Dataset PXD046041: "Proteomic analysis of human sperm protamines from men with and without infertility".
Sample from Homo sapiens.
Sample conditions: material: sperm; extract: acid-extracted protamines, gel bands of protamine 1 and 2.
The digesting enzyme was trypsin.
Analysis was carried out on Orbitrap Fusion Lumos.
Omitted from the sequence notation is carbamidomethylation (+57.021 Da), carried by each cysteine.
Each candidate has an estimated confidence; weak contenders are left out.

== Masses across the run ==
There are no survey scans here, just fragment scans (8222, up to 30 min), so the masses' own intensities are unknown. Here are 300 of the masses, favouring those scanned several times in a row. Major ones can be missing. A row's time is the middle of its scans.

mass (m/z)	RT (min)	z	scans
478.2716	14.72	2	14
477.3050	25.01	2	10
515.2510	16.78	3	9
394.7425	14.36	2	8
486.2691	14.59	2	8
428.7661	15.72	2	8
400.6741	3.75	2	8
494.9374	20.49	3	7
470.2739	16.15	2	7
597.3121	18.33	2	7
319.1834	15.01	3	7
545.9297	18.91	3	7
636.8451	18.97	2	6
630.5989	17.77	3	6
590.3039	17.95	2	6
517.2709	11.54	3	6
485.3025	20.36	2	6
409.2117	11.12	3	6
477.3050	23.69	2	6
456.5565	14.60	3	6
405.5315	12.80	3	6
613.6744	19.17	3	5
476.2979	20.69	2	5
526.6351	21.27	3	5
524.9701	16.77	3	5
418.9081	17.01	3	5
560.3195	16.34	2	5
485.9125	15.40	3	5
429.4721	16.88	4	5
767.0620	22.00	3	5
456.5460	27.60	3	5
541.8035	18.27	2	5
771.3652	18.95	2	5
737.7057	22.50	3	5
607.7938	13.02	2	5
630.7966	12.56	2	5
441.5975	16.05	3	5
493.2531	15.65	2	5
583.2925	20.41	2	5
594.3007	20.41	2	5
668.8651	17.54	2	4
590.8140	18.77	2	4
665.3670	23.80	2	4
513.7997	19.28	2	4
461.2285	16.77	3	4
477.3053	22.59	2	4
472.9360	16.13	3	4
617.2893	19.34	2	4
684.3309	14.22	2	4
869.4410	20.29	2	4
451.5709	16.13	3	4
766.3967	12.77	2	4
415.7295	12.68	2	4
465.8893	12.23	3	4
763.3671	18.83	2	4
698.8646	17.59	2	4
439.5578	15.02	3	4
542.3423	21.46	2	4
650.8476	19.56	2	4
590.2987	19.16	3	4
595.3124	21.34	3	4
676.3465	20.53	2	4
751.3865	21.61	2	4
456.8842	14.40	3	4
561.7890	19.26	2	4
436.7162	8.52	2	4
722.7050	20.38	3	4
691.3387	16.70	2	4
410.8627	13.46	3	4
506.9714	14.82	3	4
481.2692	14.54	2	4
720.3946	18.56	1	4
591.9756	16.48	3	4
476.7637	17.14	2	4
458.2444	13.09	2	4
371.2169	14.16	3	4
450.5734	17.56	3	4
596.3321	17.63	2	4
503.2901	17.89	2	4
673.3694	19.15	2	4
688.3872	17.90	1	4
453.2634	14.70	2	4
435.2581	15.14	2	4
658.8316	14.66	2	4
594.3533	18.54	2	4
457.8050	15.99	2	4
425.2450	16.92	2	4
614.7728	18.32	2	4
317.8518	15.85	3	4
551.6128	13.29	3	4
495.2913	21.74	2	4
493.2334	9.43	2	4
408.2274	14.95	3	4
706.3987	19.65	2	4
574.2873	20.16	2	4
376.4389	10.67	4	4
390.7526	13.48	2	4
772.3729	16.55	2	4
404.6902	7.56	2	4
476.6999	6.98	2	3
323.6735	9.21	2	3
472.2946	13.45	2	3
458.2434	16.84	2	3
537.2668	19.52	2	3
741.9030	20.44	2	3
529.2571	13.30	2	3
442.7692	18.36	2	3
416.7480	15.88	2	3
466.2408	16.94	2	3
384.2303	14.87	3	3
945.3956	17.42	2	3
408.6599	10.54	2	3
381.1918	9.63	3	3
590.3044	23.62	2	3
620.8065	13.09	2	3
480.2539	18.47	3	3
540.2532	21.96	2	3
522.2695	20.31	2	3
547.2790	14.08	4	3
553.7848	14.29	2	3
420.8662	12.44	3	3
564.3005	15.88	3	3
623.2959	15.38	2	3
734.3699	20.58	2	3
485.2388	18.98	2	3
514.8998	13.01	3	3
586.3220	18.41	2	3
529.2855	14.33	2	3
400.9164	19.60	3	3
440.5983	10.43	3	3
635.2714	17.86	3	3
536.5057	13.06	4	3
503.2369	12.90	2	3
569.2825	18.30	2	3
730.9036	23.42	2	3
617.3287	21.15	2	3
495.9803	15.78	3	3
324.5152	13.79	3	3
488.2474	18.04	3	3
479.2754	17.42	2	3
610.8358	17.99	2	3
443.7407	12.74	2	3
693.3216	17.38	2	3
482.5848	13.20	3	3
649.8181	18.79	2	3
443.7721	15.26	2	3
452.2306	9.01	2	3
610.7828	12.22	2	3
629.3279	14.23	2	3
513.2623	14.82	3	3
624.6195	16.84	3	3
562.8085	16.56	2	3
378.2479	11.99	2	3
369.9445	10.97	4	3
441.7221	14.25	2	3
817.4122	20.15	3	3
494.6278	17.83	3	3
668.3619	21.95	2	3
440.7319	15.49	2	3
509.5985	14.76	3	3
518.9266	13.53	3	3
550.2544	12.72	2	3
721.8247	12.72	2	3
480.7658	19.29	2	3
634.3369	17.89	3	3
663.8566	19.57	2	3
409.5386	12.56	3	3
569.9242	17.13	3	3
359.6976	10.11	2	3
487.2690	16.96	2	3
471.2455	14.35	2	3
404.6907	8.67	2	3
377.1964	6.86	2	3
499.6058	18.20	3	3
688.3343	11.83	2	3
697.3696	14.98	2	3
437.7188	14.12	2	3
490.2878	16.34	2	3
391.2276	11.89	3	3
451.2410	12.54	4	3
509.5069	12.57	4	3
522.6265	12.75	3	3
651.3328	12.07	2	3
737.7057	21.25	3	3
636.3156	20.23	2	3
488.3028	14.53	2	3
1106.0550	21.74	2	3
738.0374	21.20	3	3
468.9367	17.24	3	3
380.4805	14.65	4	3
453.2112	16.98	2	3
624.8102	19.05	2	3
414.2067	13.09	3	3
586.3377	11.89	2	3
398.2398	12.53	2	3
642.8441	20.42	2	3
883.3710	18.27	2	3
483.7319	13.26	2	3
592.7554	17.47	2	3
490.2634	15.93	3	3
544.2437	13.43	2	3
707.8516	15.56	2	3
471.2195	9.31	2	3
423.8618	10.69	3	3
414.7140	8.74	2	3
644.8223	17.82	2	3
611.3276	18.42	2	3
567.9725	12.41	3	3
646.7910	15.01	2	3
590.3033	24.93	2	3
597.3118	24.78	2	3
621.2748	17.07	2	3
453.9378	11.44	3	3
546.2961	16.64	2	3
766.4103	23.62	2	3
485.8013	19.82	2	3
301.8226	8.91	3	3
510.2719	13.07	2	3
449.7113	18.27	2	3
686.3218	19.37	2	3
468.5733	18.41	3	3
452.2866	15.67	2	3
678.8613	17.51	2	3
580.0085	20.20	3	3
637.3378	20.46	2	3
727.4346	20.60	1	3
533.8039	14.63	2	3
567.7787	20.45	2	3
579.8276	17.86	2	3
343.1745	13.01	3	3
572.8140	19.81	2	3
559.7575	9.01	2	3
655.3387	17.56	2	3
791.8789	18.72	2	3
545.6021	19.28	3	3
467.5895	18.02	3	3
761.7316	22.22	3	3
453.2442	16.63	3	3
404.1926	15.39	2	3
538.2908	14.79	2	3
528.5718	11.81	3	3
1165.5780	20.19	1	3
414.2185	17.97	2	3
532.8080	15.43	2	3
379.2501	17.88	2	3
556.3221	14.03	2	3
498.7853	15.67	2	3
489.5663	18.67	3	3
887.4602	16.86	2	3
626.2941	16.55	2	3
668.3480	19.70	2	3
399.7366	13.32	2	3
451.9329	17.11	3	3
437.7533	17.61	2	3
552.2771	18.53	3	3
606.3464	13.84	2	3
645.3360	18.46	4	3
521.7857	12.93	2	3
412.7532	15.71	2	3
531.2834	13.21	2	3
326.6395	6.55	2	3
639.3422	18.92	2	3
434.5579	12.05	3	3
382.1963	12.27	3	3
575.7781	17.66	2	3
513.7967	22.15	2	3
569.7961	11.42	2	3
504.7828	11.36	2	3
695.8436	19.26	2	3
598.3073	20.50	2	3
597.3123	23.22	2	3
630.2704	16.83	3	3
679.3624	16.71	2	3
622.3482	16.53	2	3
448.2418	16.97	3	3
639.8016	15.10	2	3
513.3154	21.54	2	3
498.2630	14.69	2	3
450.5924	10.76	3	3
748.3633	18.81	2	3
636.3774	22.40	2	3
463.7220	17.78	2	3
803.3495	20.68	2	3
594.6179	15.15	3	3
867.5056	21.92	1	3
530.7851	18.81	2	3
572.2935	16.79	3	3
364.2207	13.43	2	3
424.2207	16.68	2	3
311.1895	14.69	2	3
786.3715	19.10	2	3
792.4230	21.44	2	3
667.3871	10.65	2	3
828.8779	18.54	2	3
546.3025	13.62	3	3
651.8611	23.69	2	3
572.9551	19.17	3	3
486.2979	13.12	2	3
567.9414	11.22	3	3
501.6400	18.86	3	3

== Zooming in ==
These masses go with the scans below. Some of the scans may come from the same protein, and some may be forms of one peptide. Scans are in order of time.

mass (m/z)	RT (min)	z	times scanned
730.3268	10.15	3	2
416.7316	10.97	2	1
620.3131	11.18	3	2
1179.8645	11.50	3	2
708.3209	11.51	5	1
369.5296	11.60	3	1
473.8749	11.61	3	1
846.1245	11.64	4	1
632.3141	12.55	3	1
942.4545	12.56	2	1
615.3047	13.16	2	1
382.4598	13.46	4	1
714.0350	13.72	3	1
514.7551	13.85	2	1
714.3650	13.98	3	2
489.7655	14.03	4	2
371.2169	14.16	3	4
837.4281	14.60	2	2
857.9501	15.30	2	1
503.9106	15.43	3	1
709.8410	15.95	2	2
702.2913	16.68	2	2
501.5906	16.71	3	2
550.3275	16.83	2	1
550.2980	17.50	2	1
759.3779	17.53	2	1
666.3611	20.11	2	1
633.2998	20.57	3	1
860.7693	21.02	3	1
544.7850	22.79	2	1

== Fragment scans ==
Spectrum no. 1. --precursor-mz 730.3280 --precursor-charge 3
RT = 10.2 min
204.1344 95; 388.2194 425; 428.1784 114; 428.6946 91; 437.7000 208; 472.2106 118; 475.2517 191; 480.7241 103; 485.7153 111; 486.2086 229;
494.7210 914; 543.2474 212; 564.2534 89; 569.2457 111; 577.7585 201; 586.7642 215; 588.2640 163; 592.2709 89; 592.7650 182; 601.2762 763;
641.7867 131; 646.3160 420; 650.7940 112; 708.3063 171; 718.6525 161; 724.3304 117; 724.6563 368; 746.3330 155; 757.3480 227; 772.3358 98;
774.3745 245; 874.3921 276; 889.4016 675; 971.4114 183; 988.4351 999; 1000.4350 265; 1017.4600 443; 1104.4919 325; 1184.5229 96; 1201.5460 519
Peptide: GGQAHHGTQNPSQDQGNSPSGK
Match confidence: secure, 99%
Labelled peaks:
204.1344 → y2+
388.2194 → y4+
428.1784 → internal PSQD
428.6946 → b9-H2O++
437.7000 → b9++
475.2517 → y5+
485.7153 → b10-H2O++
486.2086 → b10-NH3++
494.7210 → b10++
543.2474 → b11++
577.7585 → b12-H2O++
586.7642 → b12++
588.2640 → b6+
592.2709 → y12-H2O++
592.7650 → y12-NH3++
601.2762 → y12++
641.7867 → b13-H2O++
646.3160 → y7+
650.7940 → b13++
708.3063 → b14++
724.3304 → precursor-H2O+++
724.6563 → precursor-NH3+++
746.3330 → b8+
757.3480 → y8-NH3+
772.3358 → b15++
774.3745 → y8+
874.3921 → b9+
889.4016 → y9+
971.4114 → b10-NH3+
988.4351 → b10+
1000.4350 → y10-NH3+
1017.4600 → y10+
1104.4919 → y11+
1184.5229 → y12-NH3+
1201.5460 → y12+

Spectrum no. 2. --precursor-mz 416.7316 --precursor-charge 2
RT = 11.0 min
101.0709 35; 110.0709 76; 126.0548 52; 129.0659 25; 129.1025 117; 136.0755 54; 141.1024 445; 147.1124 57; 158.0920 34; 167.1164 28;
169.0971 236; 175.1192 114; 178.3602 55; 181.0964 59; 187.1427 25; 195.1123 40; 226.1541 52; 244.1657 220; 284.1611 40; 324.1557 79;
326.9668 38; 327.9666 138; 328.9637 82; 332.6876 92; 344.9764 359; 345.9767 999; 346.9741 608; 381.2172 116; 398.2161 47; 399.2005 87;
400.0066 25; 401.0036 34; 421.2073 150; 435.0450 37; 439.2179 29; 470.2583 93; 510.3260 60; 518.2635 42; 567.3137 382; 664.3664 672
Peptide: APPPPEPK
Match confidence: secure, 99%
Labelled peaks:
129.1025 → y1-H2O+
141.1024 → a2+
147.1124 → y1+
169.0971 → b2+
226.1541 → y2-H2O+
244.1657 → y2+
284.1611 → y5++
324.1557 → internal PPE
332.6876 → y6++
381.2172 → y7++
421.2073 → internal PPPE
470.2583 → y4+
518.2635 → internal PPPPE
567.3137 → y5+
664.3664 → y6+

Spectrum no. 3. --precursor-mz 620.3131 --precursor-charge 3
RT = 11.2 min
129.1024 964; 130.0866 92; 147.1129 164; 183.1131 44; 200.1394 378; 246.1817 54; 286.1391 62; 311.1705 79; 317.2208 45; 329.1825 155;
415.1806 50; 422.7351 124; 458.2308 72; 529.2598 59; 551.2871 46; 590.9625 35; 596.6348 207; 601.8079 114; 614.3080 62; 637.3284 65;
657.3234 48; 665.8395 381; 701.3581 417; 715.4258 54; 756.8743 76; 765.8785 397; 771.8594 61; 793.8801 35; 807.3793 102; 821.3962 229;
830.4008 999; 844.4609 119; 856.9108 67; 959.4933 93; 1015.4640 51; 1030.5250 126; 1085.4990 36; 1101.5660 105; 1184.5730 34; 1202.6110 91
Peptide: AKEEAGATAADEGRGQAVK
Match confidence: secure, 99%
Labelled peaks:
129.1024 → y1-H2O+
130.0866 → y1-NH3+
147.1129 → y1+
183.1131 → b2-NH3+
200.1394 → b2+
246.1817 → y2+
311.1705 → b3-H2O+
317.2208 → y3+
329.1825 → b3+
422.7351 → y8++
529.2598 → b5+
551.2871 → y11++
596.6348 → y18+++
601.8079 → y12++
614.3080 → precursor-H2O+++
637.3284 → y13++
657.3234 → b7+
665.8395 → y14++
701.3581 → y15++
715.4258 → y7+
756.8743 → y16-H2O++
765.8785 → y16++
771.8594 → b16++
807.3793 → b17++
821.3962 → y17-H2O++
830.4008 → y17++
844.4609 → y8+
856.9108 → b18++
959.4933 → y9+
1015.4640 → b11+
1030.5250 → y10+
1101.5660 → y11+
1202.6110 → y12+

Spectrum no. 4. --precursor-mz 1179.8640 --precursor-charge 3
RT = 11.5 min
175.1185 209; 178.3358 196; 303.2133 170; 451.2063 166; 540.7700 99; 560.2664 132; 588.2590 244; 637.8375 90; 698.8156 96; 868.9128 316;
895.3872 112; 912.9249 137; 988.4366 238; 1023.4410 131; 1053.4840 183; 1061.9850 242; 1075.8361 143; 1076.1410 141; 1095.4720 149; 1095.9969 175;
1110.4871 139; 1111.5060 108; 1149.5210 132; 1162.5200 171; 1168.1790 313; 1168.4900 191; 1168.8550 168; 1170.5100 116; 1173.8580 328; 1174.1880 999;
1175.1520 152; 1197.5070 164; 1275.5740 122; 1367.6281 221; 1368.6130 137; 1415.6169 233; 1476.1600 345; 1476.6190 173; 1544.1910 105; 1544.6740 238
Compared with scan 1, the neutral mass is about 1348.61 Da heavier. Shared peaks include scan 1's b6+ and b10+. Moved by the same mass, divided by the ion's charge: scan 1's y12++ to 1275.5740 (y24++ here).
Peptide: GGQAHHGTQNPSQDQGNSPSGKGLSSQCSN[Deamidated]TEKR
Match confidence: favoured, 80%
Other candidates: anything else (outside chance, 20%)
Labelled peaks:
175.1185 → y1+
303.2133 → y2+
451.2063 → b5+
560.2664 → a6+
588.2590 → b6+
868.9128 → y16++
895.3872 → y7+
988.4366 → b10+
1023.4410 → y8+
1053.4840 → y20-NH3++
1061.9850 → y20++
1110.4871 → y9+
1162.5200 → b24-NH3++
1173.8580 → precursor-H2O+++
1174.1880 → precursor-NH3+++
1197.5070 → y10+
1275.5740 → y24++
1367.6281 → y12+
1415.6169 → b14+
1544.1910 → y29++
1544.6740 → b31-H2O++

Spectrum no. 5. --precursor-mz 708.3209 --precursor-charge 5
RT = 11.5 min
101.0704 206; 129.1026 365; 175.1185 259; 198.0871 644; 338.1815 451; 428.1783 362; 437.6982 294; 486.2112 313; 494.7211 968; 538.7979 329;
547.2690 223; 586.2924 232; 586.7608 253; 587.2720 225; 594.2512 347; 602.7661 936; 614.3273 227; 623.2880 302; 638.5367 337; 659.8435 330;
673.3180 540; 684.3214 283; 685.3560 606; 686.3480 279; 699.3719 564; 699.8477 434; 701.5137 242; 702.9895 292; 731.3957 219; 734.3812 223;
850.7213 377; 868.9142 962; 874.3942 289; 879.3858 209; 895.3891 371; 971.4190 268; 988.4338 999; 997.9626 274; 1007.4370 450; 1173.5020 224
Against scan 1, the neutral mass is about 1348.61 Da heavier. The peaks in common include scan 1's b9+, b9++, b10+, b10++ and b12++.
Peptide: GGQAHHGTQNPSQDQGNSPSGKGLSSQCSN[Deamidated]TEKR
Match confidence: uncertain, 60%
Other candidates: GGQAHHGTQNPSQDQGNSPSGKGLSSQ[Deamidated]CSNTEKR (outside chance, 15%); anything else (outside chance, 25%)
Labelled peaks (top candidate):
101.0704 → imm Q
175.1185 → y1+
428.1783 → internal PSQD
437.6982 → b9++
486.2112 → b10-NH3++
494.7211 → b10++
586.7608 → b12++
684.3214 → y12++
850.7213 → y24+++
868.9142 → y16++
874.3942 → b9+
895.3891 → y7+
971.4190 → b10-NH3+
988.4338 → b10+
997.9626 → y19++

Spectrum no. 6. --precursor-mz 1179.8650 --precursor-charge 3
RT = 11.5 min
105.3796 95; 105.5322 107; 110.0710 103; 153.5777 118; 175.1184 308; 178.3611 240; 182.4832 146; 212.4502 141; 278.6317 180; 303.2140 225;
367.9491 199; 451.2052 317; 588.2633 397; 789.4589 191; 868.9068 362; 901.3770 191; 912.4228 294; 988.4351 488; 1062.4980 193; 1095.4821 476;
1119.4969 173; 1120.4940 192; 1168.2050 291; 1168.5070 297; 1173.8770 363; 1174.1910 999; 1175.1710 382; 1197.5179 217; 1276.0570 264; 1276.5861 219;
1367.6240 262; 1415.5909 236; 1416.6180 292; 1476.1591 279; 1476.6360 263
Peptide: GGQAHHGTQNPSQDQGNSPSGKGLSSQCSN[Deamidated]TEKR
Match confidence: uncertain, 45%
Other candidates: GGQAHHGTQNPSQDQGNSPSGKGLSSQ[Deamidated]CSNTEKR (outside chance, 35%); anything else (outside chance, 20%)
Labelled peaks (top candidate):
110.0710 → imm H
175.1184 → y1+
303.2140 → y2+
451.2052 → b5+
588.2633 → b6+
868.9068 → y16++
901.3770 → b18++
912.4228 → y17++
988.4351 → b10+
1119.4969 → y21++
1173.8770 → precursor-H2O+++
1174.1910 → precursor-NH3+++
1197.5179 → y10+
1367.6240 → y12+
1415.5909 → b14+

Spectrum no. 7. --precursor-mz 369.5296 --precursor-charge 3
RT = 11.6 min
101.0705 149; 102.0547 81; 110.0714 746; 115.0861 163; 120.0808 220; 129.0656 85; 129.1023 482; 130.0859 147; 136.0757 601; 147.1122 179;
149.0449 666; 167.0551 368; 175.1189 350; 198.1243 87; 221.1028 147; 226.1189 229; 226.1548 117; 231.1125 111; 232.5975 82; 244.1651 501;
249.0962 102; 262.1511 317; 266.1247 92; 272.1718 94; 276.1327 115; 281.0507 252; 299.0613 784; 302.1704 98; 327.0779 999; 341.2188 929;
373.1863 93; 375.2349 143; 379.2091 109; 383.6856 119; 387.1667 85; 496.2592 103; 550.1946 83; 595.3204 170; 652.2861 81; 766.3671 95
Peptide: PQFQQHPPK
Match confidence: secure, 98%
Labelled peaks:
101.0705 → imm Q
110.0714 → imm H
120.0808 → imm F
129.1023 → y1-H2O+
130.0859 → y1-NH3+
147.1122 → y1+
198.1243 → a2+
226.1189 → b2+
226.1548 → y2-H2O+
244.1651 → y2+
341.2188 → y3+
373.1863 → b3+
383.6856 → b6++
766.3671 → b6+

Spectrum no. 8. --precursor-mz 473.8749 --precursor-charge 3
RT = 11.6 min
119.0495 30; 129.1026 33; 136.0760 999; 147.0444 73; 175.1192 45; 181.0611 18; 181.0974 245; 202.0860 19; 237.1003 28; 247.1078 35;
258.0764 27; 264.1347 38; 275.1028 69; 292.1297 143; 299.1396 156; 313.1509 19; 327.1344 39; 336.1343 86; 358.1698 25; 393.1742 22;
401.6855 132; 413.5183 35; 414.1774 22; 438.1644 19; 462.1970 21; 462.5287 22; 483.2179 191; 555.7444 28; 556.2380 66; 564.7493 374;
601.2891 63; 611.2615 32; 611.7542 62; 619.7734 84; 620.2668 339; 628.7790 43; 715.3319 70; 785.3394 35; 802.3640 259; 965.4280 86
Peptide: unknown

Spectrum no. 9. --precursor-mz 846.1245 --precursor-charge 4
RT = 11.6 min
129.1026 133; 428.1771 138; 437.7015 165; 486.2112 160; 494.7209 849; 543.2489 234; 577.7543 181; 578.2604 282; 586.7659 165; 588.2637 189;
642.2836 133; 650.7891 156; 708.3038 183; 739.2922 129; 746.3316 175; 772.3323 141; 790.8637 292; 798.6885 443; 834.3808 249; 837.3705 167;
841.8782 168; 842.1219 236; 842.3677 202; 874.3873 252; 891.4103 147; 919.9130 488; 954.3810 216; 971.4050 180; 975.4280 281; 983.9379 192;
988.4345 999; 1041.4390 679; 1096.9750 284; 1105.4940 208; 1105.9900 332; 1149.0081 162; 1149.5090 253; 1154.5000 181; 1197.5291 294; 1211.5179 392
Compared with scan 1, this peptide measures about 1192.51 Da heavier. The peaks in common include that scan's b9++, b10+, b10++, b11++, b12++, b13++, b14++ and b15++. Moved by the same mass, divided by the ion's charge: scan 1's y12++ to 1197.5291 (y23++ here).
Peptide: GGQAHHGTQNPSQDQGNSPSGKGLSSQCSN[Deamidated]TEK
Match confidence: probable, 90%
Labelled peaks:
129.1026 → y1-H2O+
428.1771 → internal PSQD
437.7015 → b9++
486.2112 → b10-NH3++
494.7209 → b10++
543.2489 → b11++
577.7543 → y10++
586.7659 → b12++
588.2637 → b6+
642.2836 → b13-NH3++
650.7891 → b13++
708.3038 → b14++
739.2922 → y6+
746.3316 → b8+
772.3323 → b15++
790.8637 → y15++
798.6885 → y23+++
834.3808 → y16++
841.8782 → precursor-NH3++++
842.1219 → precursor-NH3++++ isotope
842.3677 → precursor-NH3++++ 2nd isotope
874.3873 → b9+
891.4103 → y17++
919.9130 → y18++
954.3810 → y8+
971.4050 → b10-NH3+
975.4280 → y19-NH3++
983.9379 → y19++
988.4345 → b10+
1041.4390 → y20++
1096.9750 → y21-NH3++
1105.4940 → y21++
1105.9900 → b23-NH3++
1149.0081 → y22++
1149.5090 → y22++ isotope
1154.5000 → y10+
1197.5291 → y23++
1211.5179 → y11+

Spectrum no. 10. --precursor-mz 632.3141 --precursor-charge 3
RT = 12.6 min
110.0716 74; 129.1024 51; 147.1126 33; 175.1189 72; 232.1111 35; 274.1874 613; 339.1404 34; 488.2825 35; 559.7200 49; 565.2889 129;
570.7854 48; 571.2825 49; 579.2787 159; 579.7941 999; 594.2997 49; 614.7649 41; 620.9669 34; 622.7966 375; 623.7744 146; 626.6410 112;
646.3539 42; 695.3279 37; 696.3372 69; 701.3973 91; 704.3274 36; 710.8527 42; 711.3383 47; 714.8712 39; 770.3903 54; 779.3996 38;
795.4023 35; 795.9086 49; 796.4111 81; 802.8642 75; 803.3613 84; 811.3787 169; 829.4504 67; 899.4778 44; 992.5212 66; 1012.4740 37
Peptide: NSHQNKGHYQNVVDVR
Match confidence: secure, 99%
Labelled peaks:
110.0716 → imm H
175.1189 → y1+
274.1874 → y2+
339.1404 → b3+
488.2825 → y4+
565.2889 → y9++
594.2997 → y15+++
626.6410 → precursor-NH3+++
695.3279 → b12-H2O++
701.3973 → y6+
704.3274 → b12++
714.8712 → y12++
770.3903 → y13-NH3++
802.8642 → b14-NH3++
803.3613 → b14-NH3++ isotope
811.3787 → b14++
829.4504 → y7+
992.5212 → y8+

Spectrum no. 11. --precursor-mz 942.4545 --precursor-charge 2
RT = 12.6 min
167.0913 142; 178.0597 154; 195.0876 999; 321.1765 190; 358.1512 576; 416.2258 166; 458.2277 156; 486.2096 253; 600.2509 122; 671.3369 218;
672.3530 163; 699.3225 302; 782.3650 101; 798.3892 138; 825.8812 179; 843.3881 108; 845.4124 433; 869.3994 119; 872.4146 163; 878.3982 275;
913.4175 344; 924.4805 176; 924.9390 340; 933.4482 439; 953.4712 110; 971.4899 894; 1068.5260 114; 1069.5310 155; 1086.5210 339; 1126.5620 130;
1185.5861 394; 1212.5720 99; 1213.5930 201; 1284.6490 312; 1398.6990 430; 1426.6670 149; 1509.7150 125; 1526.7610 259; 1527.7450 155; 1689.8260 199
Peptide: GHYQNVVDVREEHSSK
Match confidence: secure, 99%
Labelled peaks:
167.0913 → a2+
195.0876 → b2+
321.1765 → y3+
358.1512 → b3+
486.2096 → b4+
600.2509 → b5+
699.3225 → b6+
782.3650 → b13++
798.3892 → b7+
825.8812 → b14++
845.4124 → y14++
869.3994 → b15++
872.4146 → y7+
913.4175 → b8+
933.4482 → precursor-H2O++
953.4712 → y8-H2O+
971.4899 → y8+
1086.5210 → y9+
1185.5861 → y10+
1284.6490 → y11+
1398.6990 → y12+
1426.6670 → b12+
1509.7150 → y13-NH3+
1526.7610 → y13+
1689.8260 → y14+

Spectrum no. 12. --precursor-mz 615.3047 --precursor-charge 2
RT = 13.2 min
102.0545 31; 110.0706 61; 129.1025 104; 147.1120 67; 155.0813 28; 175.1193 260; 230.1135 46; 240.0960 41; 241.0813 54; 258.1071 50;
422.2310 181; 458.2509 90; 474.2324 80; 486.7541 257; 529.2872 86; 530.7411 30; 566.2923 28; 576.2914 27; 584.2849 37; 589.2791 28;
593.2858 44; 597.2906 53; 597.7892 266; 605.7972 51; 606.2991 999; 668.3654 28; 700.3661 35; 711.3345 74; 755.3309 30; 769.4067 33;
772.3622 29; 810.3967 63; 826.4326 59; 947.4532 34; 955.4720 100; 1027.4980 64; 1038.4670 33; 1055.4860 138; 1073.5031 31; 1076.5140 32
Peptide: QEEGTRAPWR
Match confidence: secure, 98%
Labelled peaks:
102.0545 → imm E
175.1193 → y1+
230.1135 → a2+
240.0960 → b2-H2O+
241.0813 → b2-NH3+
258.1071 → b2+
422.2310 → y7++
458.2509 → y3+
486.7541 → y8++
529.2872 → y4+
606.2991 → precursor-H2O++
668.3654 → y5-NH3+
755.3309 → b7-NH3+
769.4067 → y6-NH3+
772.3622 → b7+
826.4326 → y7-NH3+
955.4720 → y8-NH3+
1027.4980 → a9+
1038.4670 → b9-NH3+
1055.4860 → b9+

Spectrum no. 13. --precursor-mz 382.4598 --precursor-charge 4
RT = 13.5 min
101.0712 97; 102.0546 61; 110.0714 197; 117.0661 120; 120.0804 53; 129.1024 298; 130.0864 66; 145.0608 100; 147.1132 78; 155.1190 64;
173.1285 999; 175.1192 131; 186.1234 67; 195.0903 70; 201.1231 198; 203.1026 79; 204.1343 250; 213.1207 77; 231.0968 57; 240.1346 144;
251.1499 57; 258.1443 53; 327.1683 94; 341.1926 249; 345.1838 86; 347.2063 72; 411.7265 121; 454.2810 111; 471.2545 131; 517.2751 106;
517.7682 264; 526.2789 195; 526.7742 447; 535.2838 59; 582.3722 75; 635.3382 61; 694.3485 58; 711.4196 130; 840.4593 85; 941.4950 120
Peptide: GSISIQTEEKIHGK
Match confidence: secure, 99%
Labelled peaks:
101.0712 → imm Q
102.0546 → imm E
110.0714 → imm H
117.0661 → a2+
129.1024 → y1-H2O+
130.0864 → y1-NH3+
145.0608 → b2+
147.1132 → y1+
173.1285 → internal SI-CO
186.1234 → y2-H2O+
201.1231 → internal SI
203.1026 → internal TE-CO
204.1343 → y2+
231.0968 → internal TE
240.1346 → b3-H2O+
251.1499 → internal IH
258.1443 → b3+
327.1683 → b4-H2O+
341.1926 → y3+
347.2063 → y6-H2O++
411.7265 → y7-H2O++
454.2810 → y4+
471.2545 → y8++
526.2789 → y9-H2O++
526.7742 → y9-NH3++
535.2838 → y9++
582.3722 → y5+
635.3382 → y11++
711.4196 → y6+
840.4593 → y7+
941.4950 → y8+

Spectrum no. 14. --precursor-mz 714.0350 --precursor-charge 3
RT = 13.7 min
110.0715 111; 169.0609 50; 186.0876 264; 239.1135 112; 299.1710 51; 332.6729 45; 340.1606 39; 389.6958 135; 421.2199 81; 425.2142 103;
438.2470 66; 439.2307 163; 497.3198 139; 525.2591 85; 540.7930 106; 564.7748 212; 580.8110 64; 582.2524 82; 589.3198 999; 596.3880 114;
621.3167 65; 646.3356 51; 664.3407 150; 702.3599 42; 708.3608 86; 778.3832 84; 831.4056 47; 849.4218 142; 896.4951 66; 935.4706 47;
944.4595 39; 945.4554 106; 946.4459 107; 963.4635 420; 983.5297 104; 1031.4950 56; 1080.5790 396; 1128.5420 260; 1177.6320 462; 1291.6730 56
Peptide: HTLSPQNANPPSGQDVPRPK
Match confidence: secure, 99%
Labelled peaks:
110.0715 → imm H
186.0876 → internal NA
239.1135 → b2+
332.6729 → b6++
340.1606 → internal PQN
389.6958 → b7++
421.2199 → b4-H2O+
425.2142 → b8++
439.2307 → b4+
497.3198 → y4+
540.7930 → y10++
580.8110 → y11-NH3++
582.2524 → internal PPSGQD
589.3198 → y11++
596.3880 → y5+
646.3356 → y12++
664.3407 → b6+
708.3608 → precursor-NH3+++
778.3832 → b7+
831.4056 → b8-H2O+
849.4218 → b8+
896.4951 → y8+
935.4706 → a9+
945.4554 → b9-H2O+
946.4459 → b9-NH3+
963.4635 → b9+
983.5297 → y9+
1080.5790 → y10+
1177.6320 → y11+
1291.6730 → y12+

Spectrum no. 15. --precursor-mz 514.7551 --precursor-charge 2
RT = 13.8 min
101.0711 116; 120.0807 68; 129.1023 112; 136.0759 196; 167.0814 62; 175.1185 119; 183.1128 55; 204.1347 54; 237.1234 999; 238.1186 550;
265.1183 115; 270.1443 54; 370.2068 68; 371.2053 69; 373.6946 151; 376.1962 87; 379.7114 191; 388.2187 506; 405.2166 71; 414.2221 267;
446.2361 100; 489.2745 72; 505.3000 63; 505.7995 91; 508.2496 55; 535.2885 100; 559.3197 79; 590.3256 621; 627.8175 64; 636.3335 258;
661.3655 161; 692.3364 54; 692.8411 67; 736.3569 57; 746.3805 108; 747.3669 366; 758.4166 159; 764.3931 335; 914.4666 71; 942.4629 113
Peptide: TYQTFPSGK
Match confidence: secure, 99%
Labelled peaks:
101.0711 → imm Q
120.0807 → imm F
129.1023 → y1-H2O+
136.0759 → imm Y
204.1347 → y2+
237.1234 → a2+
265.1183 → b2+
370.2068 → y4-H2O+
373.6946 → y7-H2O++
388.2187 → y4+
535.2885 → y5+
636.3335 → y6+
746.3805 → y7-H2O+
747.3669 → y7-NH3+
764.3931 → y7+

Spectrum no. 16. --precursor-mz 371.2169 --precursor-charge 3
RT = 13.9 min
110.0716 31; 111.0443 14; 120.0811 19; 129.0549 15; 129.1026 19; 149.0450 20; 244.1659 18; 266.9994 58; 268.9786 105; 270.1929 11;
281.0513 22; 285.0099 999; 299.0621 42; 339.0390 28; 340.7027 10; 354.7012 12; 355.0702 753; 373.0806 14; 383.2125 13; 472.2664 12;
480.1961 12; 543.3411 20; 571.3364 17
Peptide: unassigned

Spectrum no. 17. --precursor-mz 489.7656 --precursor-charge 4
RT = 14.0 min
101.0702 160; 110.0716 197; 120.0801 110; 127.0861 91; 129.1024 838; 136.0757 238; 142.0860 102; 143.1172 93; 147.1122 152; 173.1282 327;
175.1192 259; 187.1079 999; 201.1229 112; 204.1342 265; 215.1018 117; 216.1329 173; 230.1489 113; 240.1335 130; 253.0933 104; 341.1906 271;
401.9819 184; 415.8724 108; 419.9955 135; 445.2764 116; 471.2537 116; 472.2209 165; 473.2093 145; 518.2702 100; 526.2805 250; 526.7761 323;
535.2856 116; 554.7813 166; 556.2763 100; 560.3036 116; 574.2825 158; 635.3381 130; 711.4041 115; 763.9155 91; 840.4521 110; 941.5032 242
Relative to scan 13, this peptide measures about 429.22 Da heavier. Recurring here: scan 13's y2+, y3+, y6+, y7+, y8+, y8++, y9++ and y11++. Moved by the same mass: scan 13's b2+ to 574.2825 (b6+ here).
Peptide: DVSKGSISIQTEEKIHGK
Match confidence: secure, 99%
Labelled peaks:
101.0702 → imm Q
110.0716 → imm H
129.1024 → y1-H2O+
147.1122 → y1+
173.1282 → internal SI-CO
187.1079 → a2+
201.1229 → internal SI
204.1342 → y2+
215.1018 → b2+
216.1329 → internal SK
341.1906 → y3+
471.2537 → y8++
526.2805 → y9-H2O++
526.7761 → y9-NH3++
535.2856 → y9++
556.2763 → b6-H2O+
574.2825 → b6+
635.3381 → y11++
711.4041 → y6+
763.9155 → y14++
840.4521 → y7+
941.5032 → y8+

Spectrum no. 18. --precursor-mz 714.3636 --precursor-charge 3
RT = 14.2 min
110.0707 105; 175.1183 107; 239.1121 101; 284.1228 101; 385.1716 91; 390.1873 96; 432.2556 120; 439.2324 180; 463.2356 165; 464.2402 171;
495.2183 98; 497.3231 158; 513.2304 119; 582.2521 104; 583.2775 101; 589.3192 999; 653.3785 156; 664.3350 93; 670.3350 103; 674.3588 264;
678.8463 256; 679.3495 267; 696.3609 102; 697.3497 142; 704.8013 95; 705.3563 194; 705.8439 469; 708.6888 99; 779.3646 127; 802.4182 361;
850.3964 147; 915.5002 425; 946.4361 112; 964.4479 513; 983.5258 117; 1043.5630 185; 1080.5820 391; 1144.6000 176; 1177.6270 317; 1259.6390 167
Relative to scan 14, this peptide measures about 0.99 Da heavier. Recurring here: scan 14's b2+, b4+, b6+, y4+, y9+, y10+, y11+ and y11++. Moved by the same mass, divided by the ion's charge: that scan's b7+ to 779.3646, b7++ to 390.1873, b8+ to 850.3964, b9+ to 964.4479.
Peptide: HTLSPQN[Deamidated]ANPPSGQDVPRPK
Match confidence: favoured, 80%
Other candidates: HTLSPQ[Deamidated]NANPPSGQDVPRPK (outside chance, 5%)
Labelled peaks (top candidate):
110.0707 → imm H
239.1121 → b2+
390.1873 → b7++
439.2324 → b4+
497.3231 → y4+
582.2521 → internal PPSGQD
589.3192 → y11++
664.3350 → b6+
708.6888 → precursor-NH3+++
779.3646 → b7+
850.3964 → b8+
946.4361 → b9-H2O+
964.4479 → b9+
983.5258 → y9+
1080.5820 → y10+
1177.6270 → y11+

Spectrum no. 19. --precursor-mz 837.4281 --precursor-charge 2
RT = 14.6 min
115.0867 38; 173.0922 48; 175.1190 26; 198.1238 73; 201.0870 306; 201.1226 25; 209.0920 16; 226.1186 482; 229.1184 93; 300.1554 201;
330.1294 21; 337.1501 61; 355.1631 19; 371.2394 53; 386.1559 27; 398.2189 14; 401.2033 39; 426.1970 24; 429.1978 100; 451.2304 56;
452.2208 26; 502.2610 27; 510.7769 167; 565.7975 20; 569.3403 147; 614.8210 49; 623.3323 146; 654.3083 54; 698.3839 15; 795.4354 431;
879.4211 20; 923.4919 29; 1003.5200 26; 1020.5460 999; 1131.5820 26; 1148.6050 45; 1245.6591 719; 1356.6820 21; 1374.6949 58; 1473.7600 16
Peptide: AEVEPQPQPEPTPVR
Match confidence: secure, 99%
Labelled peaks:
173.0922 → a2+
175.1190 → y1+
198.1238 → internal PQ-CO
201.0870 → b2+
201.1226 → internal EV-CO
226.1186 → internal PQ
229.1184 → internal EV
300.1554 → b3+
337.1501 → internal EPQ-H2O
355.1631 → internal EPQ
371.2394 → y3+
398.2189 → y7++
401.2033 → a4+
429.1978 → b4+
451.2304 → internal PQPQ
502.2610 → y9-NH3++
510.7769 → y9++
565.7975 → y10-H2O++
569.3403 → y5+
614.8210 → y11-NH3++
623.3323 → y11++
654.3083 → b6+
698.3839 → y6+
795.4354 → y7+
879.4211 → b8+
923.4919 → y8+
1003.5200 → y9-NH3+
1020.5460 → y9+
1131.5820 → y10-NH3+
1148.6050 → y10+
1245.6591 → y11+
1356.6820 → y12-H2O+
1374.6949 → y12+
1473.7600 → y13+

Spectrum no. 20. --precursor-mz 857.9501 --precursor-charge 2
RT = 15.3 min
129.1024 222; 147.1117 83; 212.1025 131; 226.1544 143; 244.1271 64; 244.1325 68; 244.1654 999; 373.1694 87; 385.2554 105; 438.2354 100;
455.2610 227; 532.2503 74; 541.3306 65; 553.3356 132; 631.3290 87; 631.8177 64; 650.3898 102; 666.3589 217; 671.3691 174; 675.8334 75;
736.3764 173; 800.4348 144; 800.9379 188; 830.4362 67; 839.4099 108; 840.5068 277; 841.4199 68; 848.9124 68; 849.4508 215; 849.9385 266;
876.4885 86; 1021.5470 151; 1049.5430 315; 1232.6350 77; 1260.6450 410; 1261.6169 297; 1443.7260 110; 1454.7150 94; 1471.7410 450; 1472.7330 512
Peptide: DKEFYRPIPNPNPK
Match confidence: secure, 99%
Labelled peaks:
129.1024 → y1-H2O+
147.1117 → y1+
212.1025 → internal PN
226.1544 → y2-H2O+
244.1271 → b2+
244.1654 → y2+
373.1694 → b3+
438.2354 → y4-NH3+
455.2610 → y4+
666.3589 → y6+
736.3764 → b12++
800.4348 → y13++
800.9379 → y13++ isotope
839.4099 → b6+
849.4508 → precursor-NH3++
876.4885 → y8+
1021.5470 → a8+
1049.5430 → b8+
1232.6350 → a10+
1260.6450 → b10+
1454.7150 → b12-NH3+
1471.7410 → b12+
1472.7330 → b12+ isotope

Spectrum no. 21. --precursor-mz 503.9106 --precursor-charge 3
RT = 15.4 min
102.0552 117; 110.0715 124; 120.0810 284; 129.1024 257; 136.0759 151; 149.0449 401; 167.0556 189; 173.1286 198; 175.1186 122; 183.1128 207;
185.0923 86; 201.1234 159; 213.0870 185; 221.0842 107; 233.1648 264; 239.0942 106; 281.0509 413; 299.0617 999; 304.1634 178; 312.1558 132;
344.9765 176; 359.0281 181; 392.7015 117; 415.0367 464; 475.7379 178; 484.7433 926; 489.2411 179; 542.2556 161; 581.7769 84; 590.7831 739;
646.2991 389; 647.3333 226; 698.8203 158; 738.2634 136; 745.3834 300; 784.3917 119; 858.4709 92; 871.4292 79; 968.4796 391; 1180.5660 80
Peptide: LSEPDPSHTLEER
Match confidence: secure, 99%
Labelled peaks:
102.0552 → imm E
110.0715 → imm H
173.1286 → a2+
175.1186 → y1+
183.1128 → b2-H2O+
185.0923 → internal PS
201.1234 → b2+
213.0870 → internal PD
304.1634 → y2+
312.1558 → b3-H2O+
392.7015 → y6++
475.7379 → y8-H2O++
484.7433 → y8++
581.7769 → y10-H2O++
590.7831 → y10++
646.2991 → y11-H2O++
647.3333 → y5+
698.8203 → y12++
784.3917 → y6+
871.4292 → y7+
968.4796 → y8+
1180.5660 → y10+

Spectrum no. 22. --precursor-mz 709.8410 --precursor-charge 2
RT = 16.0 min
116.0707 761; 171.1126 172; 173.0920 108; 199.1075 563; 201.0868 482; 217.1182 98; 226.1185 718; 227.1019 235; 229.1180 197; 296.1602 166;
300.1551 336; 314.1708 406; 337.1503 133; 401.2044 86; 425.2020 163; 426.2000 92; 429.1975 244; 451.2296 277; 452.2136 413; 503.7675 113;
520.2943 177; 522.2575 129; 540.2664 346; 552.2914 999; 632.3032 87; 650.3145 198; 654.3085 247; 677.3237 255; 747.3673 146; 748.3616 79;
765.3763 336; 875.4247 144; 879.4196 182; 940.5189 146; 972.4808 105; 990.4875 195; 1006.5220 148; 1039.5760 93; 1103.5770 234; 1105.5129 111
Relative to scan 19, this peptide measures about 255.17 Da lighter. Recurring here: scan 19's b2+, b3+, b4+, b6+ and b8+. Moved by the same mass: that scan's y5+ to 314.1708 (y3+ here), y7+ to 540.2664 (y5+ here), y9+ to 765.3763 (y7+ here), y11+ to 990.4875 (y9+ here).
Peptide: AEVEPQPQPEPTP
Match confidence: secure, 99%
Labelled peaks:
116.0707 → y1+
173.0920 → a2+
199.1075 → y2-H2O+
201.0868 → b2+
217.1182 → y2+
226.1185 → internal PQ
227.1019 → internal EP
229.1180 → internal EV
296.1602 → y3-H2O+
300.1551 → b3+
314.1708 → y3+
401.2044 → a4+
425.2020 → y4-H2O+
429.1975 → b4+
451.2296 → internal PQPQ
452.2136 → internal EPQP
522.2575 → y5-H2O+
540.2664 → y5+
650.3145 → y6-H2O+
654.3085 → b6+
677.3237 → internal PQPQPE
747.3673 → y7-H2O+
765.3763 → y7+
875.4247 → y8-H2O+
879.4196 → b8+
972.4808 → y9-H2O+
990.4875 → y9+
1105.5129 → b10+

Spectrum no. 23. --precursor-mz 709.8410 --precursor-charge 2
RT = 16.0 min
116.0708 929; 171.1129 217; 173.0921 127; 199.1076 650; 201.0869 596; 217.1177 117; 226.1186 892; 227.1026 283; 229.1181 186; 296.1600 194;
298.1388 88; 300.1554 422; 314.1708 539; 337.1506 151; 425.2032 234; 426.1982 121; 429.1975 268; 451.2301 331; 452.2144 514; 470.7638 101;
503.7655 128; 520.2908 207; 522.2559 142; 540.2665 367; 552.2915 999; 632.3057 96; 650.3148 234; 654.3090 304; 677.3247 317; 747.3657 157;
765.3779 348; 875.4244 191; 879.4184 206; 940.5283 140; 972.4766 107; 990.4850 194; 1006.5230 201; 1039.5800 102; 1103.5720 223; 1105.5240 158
The same precursor as scan 22 and at about the same time. Recurring here: that scan's b8+, b10+, y1+, y2+, y3+, y5+, y7+ and y9+.
Peptide: AEVEPQPQPEPTP
Match confidence: secure, 99%
Labelled peaks:
116.0708 → y1+
173.0921 → a2+
199.1076 → y2-H2O+
201.0869 → b2+
217.1177 → y2+
226.1186 → internal PQ
227.1026 → internal EP
229.1181 → internal EV
296.1600 → y3-H2O+
300.1554 → b3+
314.1708 → y3+
425.2032 → y4-H2O+
429.1975 → b4+
451.2301 → internal PQPQ
452.2144 → internal EPQP
522.2559 → y5-H2O+
540.2665 → y5+
650.3148 → y6-H2O+
654.3090 → b6+
677.3247 → internal PQPQPE
747.3657 → y7-H2O+
765.3779 → y7+
875.4244 → y8-H2O+
879.4184 → b8+
972.4766 → y9-H2O+
990.4850 → y9+
1105.5240 → b10+

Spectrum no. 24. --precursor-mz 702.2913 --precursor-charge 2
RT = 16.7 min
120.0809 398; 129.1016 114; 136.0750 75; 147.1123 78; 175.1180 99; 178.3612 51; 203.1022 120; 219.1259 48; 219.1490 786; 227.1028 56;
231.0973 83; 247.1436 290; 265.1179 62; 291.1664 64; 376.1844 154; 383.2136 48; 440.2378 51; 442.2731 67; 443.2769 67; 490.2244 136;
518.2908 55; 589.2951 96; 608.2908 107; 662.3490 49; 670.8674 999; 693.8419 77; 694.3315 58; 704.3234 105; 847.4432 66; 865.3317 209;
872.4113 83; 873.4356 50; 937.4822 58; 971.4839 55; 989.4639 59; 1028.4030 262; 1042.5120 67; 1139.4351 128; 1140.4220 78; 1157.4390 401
Peptide: unknown

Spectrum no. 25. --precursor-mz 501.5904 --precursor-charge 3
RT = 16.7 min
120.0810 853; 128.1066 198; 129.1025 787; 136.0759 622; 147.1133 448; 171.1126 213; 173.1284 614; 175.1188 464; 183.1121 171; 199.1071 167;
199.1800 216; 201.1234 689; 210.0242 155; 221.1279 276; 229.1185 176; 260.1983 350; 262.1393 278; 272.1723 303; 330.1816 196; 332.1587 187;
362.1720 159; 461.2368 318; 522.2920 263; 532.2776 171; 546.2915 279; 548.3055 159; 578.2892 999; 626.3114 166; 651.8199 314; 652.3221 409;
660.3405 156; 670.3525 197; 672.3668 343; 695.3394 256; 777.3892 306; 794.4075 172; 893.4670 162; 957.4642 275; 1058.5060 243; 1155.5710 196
Peptide: VTFPTYVM[Oxidation]GDTKK
Match confidence: secure, 99%
Labelled peaks:
120.0810 → imm F
129.1025 → y1-H2O+
136.0759 → imm Y
147.1133 → y1+
171.1126 → internal PT-CO
173.1284 → a2+
183.1121 → b2-H2O+
199.1071 → internal PT
201.1234 → b2+
330.1816 → b3-H2O+
362.1720 → internal PTY
461.2368 → internal PTYV
546.2915 → b5+
548.3055 → y5+
578.2892 → y10++
651.8199 → y11++
652.3221 → y11++ isotope
695.3394 → y6+
794.4075 → y7+
893.4670 → y8-CH4SO+
957.4642 → y8+
1155.5710 → y10+

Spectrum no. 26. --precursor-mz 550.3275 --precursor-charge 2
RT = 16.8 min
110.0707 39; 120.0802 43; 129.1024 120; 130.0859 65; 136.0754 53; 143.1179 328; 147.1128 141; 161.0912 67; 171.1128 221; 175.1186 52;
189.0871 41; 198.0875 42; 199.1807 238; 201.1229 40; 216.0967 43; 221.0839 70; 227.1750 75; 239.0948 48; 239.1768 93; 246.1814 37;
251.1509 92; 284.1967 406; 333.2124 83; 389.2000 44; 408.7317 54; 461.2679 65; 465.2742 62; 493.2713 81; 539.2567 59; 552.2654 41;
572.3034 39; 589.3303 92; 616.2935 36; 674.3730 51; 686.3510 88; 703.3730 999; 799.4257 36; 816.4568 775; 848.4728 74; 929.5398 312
Peptide: GLLINQQSVK
Match confidence: secure, 99%
Labelled peaks:
129.1024 → y1-H2O+
130.0859 → y1-NH3+
143.1179 → a2+
147.1128 → y1+
171.1128 → b2+
198.0875 → internal QS-H2O
199.1807 → internal LL-CO
216.0967 → internal QS
227.1750 → internal LL
246.1814 → y2+
284.1967 → b3+
333.2124 → y3+
408.7317 → y7++
461.2679 → y4+
465.2742 → y8++
572.3034 → y5-NH3+
589.3303 → y5+
686.3510 → y6-NH3+
703.3730 → y6+
799.4257 → y7-NH3+
816.4568 → y7+
929.5398 → y8+

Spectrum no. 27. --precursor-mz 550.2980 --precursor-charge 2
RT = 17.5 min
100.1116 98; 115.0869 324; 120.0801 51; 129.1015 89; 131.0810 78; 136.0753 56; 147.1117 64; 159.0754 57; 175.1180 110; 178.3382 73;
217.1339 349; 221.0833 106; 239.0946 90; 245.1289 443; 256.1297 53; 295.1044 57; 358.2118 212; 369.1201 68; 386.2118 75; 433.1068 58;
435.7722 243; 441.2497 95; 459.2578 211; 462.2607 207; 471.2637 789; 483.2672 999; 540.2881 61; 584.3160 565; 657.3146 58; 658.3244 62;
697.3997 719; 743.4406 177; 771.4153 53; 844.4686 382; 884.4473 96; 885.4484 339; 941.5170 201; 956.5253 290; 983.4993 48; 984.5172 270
Peptide: SAPFLTPGPGR
Match confidence: secure, 99%
Labelled peaks:
120.0801 → imm F
131.0810 → a2+
159.0754 → b2+
175.1180 → y1+
217.1339 → internal PF-CO
245.1289 → internal PF
256.1297 → b3+
358.2118 → internal PFL
386.2118 → y4+
459.2578 → internal PFLT
462.2607 → y9-H2O++
471.2637 → y9++
483.2672 → y5+
584.3160 → y6+
697.3997 → y7+
844.4686 → y8+
941.5170 → y9+

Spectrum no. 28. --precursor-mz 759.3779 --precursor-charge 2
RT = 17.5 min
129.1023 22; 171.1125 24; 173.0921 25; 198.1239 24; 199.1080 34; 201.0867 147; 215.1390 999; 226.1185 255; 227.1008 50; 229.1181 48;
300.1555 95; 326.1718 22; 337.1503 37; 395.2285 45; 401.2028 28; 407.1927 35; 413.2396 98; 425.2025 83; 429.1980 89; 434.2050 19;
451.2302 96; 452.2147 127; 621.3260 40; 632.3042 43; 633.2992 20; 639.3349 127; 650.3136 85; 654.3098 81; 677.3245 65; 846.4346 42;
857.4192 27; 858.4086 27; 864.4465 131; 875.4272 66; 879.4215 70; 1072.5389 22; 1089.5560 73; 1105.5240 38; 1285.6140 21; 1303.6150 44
Relative to scan 22, the neutral mass is about 99.07 Da heavier. Recurring here: scan 22's b2+, b3+, b4+, b6+, b8+ and b10+. Shifted by that mass: scan 22's y1+ to 215.1390 (y2+ here), y3+ to 413.2396 (y4+ here), y5+ to 639.3349 (y6+ here), y7+ to 864.4465 (y8+ here), y9+ to 1089.5560 (y10+ here).
Peptide: AEVEPQPQPEPTPV
Match confidence: secure, 99%
Labelled peaks:
171.1125 → internal PT-CO
173.0921 → a2+
198.1239 → internal PQ-CO
199.1080 → internal PT
201.0867 → b2+
215.1390 → y2+
226.1185 → internal PQ
227.1008 → internal EP
229.1181 → internal EV
300.1555 → b3+
326.1718 → internal VEP
395.2285 → y4-H2O+
401.2028 → a4+
413.2396 → y4+
425.2025 → internal PEPT
429.1980 → b4+
451.2302 → internal PQPQ
452.2147 → internal EPQP
621.3260 → y6-H2O+
639.3349 → y6+
650.3136 → internal PQPEPT
654.3098 → b6+
677.3245 → internal PQPQPE
846.4346 → y8-H2O+
864.4465 → y8+
879.4215 → b8+
1072.5389 → y10-NH3+
1089.5560 → y10+
1105.5240 → b10+
1285.6140 → b12-H2O+
1303.6150 → b12+

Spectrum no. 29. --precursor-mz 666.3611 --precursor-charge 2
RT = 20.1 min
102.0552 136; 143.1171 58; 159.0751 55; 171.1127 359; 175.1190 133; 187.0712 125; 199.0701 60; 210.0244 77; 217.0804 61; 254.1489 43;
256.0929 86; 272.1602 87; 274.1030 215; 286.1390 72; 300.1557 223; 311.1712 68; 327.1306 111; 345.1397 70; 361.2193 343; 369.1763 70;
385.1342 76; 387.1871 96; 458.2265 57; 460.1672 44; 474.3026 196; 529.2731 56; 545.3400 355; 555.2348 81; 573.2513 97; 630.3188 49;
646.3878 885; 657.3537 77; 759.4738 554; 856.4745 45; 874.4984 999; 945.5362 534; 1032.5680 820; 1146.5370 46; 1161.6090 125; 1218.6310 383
Peptide: AEVSADTLVALSR
Match confidence: favoured, 65%
Other candidates: anything else (outside chance, 35%)
Labelled peaks:
102.0552 → imm E
143.1171 → internal VA-CO
159.0751 → internal SA
171.1127 → internal VA
175.1190 → y1+
187.0712 → internal AD
199.0701 → internal DT-H2O
217.0804 → internal DT
256.0929 → internal SAD-H2O
272.1602 → a3+
274.1030 → internal SAD
300.1557 → b3+
369.1763 → b4-H2O+
387.1871 → b4+
458.2265 → b5+
545.3400 → y5+
573.2513 → b6+
657.3537 → precursor-H2O++
759.4738 → y7+
874.4984 → y8+
945.5362 → y9+
1032.5680 → y10+

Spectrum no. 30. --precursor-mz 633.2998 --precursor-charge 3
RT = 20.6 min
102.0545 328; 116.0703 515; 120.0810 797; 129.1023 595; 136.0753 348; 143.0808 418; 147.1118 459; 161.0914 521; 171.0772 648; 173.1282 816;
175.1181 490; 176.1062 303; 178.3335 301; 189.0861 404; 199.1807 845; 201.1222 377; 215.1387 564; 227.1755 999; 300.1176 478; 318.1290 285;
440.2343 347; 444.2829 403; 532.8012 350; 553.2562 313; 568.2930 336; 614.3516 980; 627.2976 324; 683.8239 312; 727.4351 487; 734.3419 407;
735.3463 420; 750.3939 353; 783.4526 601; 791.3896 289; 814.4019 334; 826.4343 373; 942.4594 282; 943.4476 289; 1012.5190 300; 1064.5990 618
Peptide: STELTNFYQM[Oxidation]VQQHR
Match confidence: secure, 99%
Labelled peaks:
102.0545 → imm E
120.0810 → imm F
136.0753 → imm Y
161.0914 → a2+
171.0772 → b2-H2O+
175.1181 → y1+
189.0861 → b2+
300.1176 → b3-H2O+
318.1290 → b3+
440.2343 → y3+
553.2562 → y8++
568.2930 → y4+
627.2976 → precursor-H2O+++
683.8239 → y10++
734.3419 → y11++
750.3939 → y6-CH4SO+
814.4019 → y6+
942.4594 → y7+

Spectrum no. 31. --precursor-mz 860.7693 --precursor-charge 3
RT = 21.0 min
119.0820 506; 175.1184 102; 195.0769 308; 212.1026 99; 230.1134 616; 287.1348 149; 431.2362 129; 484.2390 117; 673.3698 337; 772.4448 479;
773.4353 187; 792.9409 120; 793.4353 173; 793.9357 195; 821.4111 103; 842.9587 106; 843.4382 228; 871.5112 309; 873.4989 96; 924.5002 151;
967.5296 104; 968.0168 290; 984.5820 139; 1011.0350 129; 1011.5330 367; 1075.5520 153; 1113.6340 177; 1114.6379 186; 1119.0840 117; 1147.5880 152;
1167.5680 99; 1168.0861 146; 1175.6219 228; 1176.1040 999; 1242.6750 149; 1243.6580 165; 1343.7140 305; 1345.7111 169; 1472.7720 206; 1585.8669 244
Peptide: TQGGSQSSYVLQ[Deamidated]TEELVVNKQQR
Match confidence: secure, 99%
Labelled peaks:
175.1184 → y1+
212.1026 → b2-H2O+
230.1134 → b2+
287.1348 → b3+
431.2362 → y3+
673.3698 → y5+
772.4448 → y6+
793.4353 → y13++
793.9357 → y13++ isotope
842.9587 → y14++
871.5112 → y7+
924.5002 → y15++
968.0168 → y16++
984.5820 → y8+
1011.5330 → y17++
1075.5520 → b20++
1113.6340 → y9+
1114.6379 → y9+ isotope
1119.0840 → y19++
1147.5880 → y20++
1167.5680 → y21-NH3++
1176.1040 → y21++
1242.6750 → y10+
1343.7140 → y11+
1472.7720 → y12+
1585.8669 → y13+

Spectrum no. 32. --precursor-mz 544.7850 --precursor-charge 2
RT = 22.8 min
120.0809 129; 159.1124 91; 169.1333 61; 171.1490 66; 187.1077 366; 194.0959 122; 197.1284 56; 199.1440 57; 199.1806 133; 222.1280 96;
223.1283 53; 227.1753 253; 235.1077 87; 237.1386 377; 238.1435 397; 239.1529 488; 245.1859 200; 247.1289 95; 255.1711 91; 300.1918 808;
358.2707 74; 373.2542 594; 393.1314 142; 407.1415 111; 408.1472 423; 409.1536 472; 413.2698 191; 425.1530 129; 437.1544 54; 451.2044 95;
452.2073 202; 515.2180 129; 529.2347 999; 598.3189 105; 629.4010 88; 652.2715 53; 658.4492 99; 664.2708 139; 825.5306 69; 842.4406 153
Peptide: VVAVNDPFID
Match confidence: uncertain, 55%
Other candidates: anything else (uncertain, 45%)
Labelled peaks:
120.0809 → imm F
171.1490 → a2+
199.1440 → b2+
247.1289 → y2+
598.3189 → b6+
842.4406 → b8+

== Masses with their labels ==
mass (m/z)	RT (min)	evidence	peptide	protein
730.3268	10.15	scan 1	GGQAHHGTQNPSQDQGNSPSGK	SEMG2
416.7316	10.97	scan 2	APPPPEPK	GAPDHS
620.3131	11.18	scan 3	AKEEAGATAADEGRGQAVK	H1-7
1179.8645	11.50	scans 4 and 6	GGQAHHGTQNPSQDQGNSPSGKGLSSQCSN[Deamidated]TEKR (uncertain)	SEMG2, if the peptide is right
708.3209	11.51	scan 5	GGQAHHGTQNPSQDQGNSPSGKGLSSQCSN[Deamidated]TEKR (uncertain)	SEMG2, if the peptide is right
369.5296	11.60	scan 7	PQFQQHPPK	CABYR
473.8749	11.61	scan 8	unknown	-
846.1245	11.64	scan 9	GGQAHHGTQNPSQDQGNSPSGKGLSSQCSN[Deamidated]TEK	SEMG2
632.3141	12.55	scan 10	NSHQNKGHYQNVVDVR	SEMG2
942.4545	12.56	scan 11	GHYQNVVDVREEHSSK	SEMG2
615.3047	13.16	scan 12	QEEGTRAPWR	H1-7
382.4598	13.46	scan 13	GSISIQTEEKIHGK	SEMG2
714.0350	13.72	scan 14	HTLSPQNANPPSGQDVPRPK	CABYR
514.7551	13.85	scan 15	TYQTFPSGK	CIMIP2C
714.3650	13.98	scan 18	HTLSPQN[Deamidated]ANPPSGQDVPRPK (site uncertain)	CABYR
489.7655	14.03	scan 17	DVSKGSISIQTEEKIHGK	SEMG2
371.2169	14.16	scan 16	unknown	-
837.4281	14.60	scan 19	AEVEPQPQPEPTPVR	GAPDHS
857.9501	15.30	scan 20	DKEFYRPIPNPNPK	SPMIP9
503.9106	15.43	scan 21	LSEPDPSHTLEER	SMOC2
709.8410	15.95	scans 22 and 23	AEVEPQPQPEPTP	GAPDHS
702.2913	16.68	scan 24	unknown	-
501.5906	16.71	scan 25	VTFPTYVM[Oxidation]GDTKK	CABYR
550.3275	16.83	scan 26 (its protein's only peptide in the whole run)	GLLINQQSVK	TEKTL1 (rests on one peptide)
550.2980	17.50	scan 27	SAPFLTPGPGR	CIMAP1B
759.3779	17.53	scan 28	AEVEPQPQPEPTPV	GAPDHS
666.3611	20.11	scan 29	AEVSADTLVALSR (uncertain)	-
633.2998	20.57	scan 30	STELTNFYQM[Oxidation]VQQHR	CIMIP2C
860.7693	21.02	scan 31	TQGGSQSSYVLQ[Deamidated]TEELVVNKQQR	SEMG2
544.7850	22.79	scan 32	VVAVNDPFID (uncertain)	GAPDHS, if the peptide is right

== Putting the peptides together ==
- Scans 1, 6, 9, 10, 11, 13, 17 and 31: 8 peptides of Semenogelin-2 (SEMG2, Q02383). These scans cover residues 132-165, 186-208, 212-233 and 308-325 of its 582 residues. Scans 4 and 5 may belong here too.
- Scans 2, 19, 22, 23 and 28: 4 peptides of Glyceraldehyde-3-phosphate dehydrogenase, testis-specific (GAPDHS, O14556). These scans cover residues 26-48 of its 408 residues. Scan 32 may belong here too.
- Scans 3 and 12: 2 peptides of Testis-specific H1 histone (H1-7, Q75WM6). These scans cover residues 137-146 and 204-222 of its 255 residues.
- Scans 7, 14, 18 and 25: 3 peptides of Isoform 3 of Calcium-binding tyrosine phosphorylation-regulated protein (CABYR, O75952-3). These scans cover residues 233-254 and 308-327 of its 379 residues.
- Scans 15 and 30: 2 peptides of Ciliary microtubule inner protein 2C (CIMIP2C, A6NJV1). These scans cover residues 108-122 and 175-183 of its 201 residues.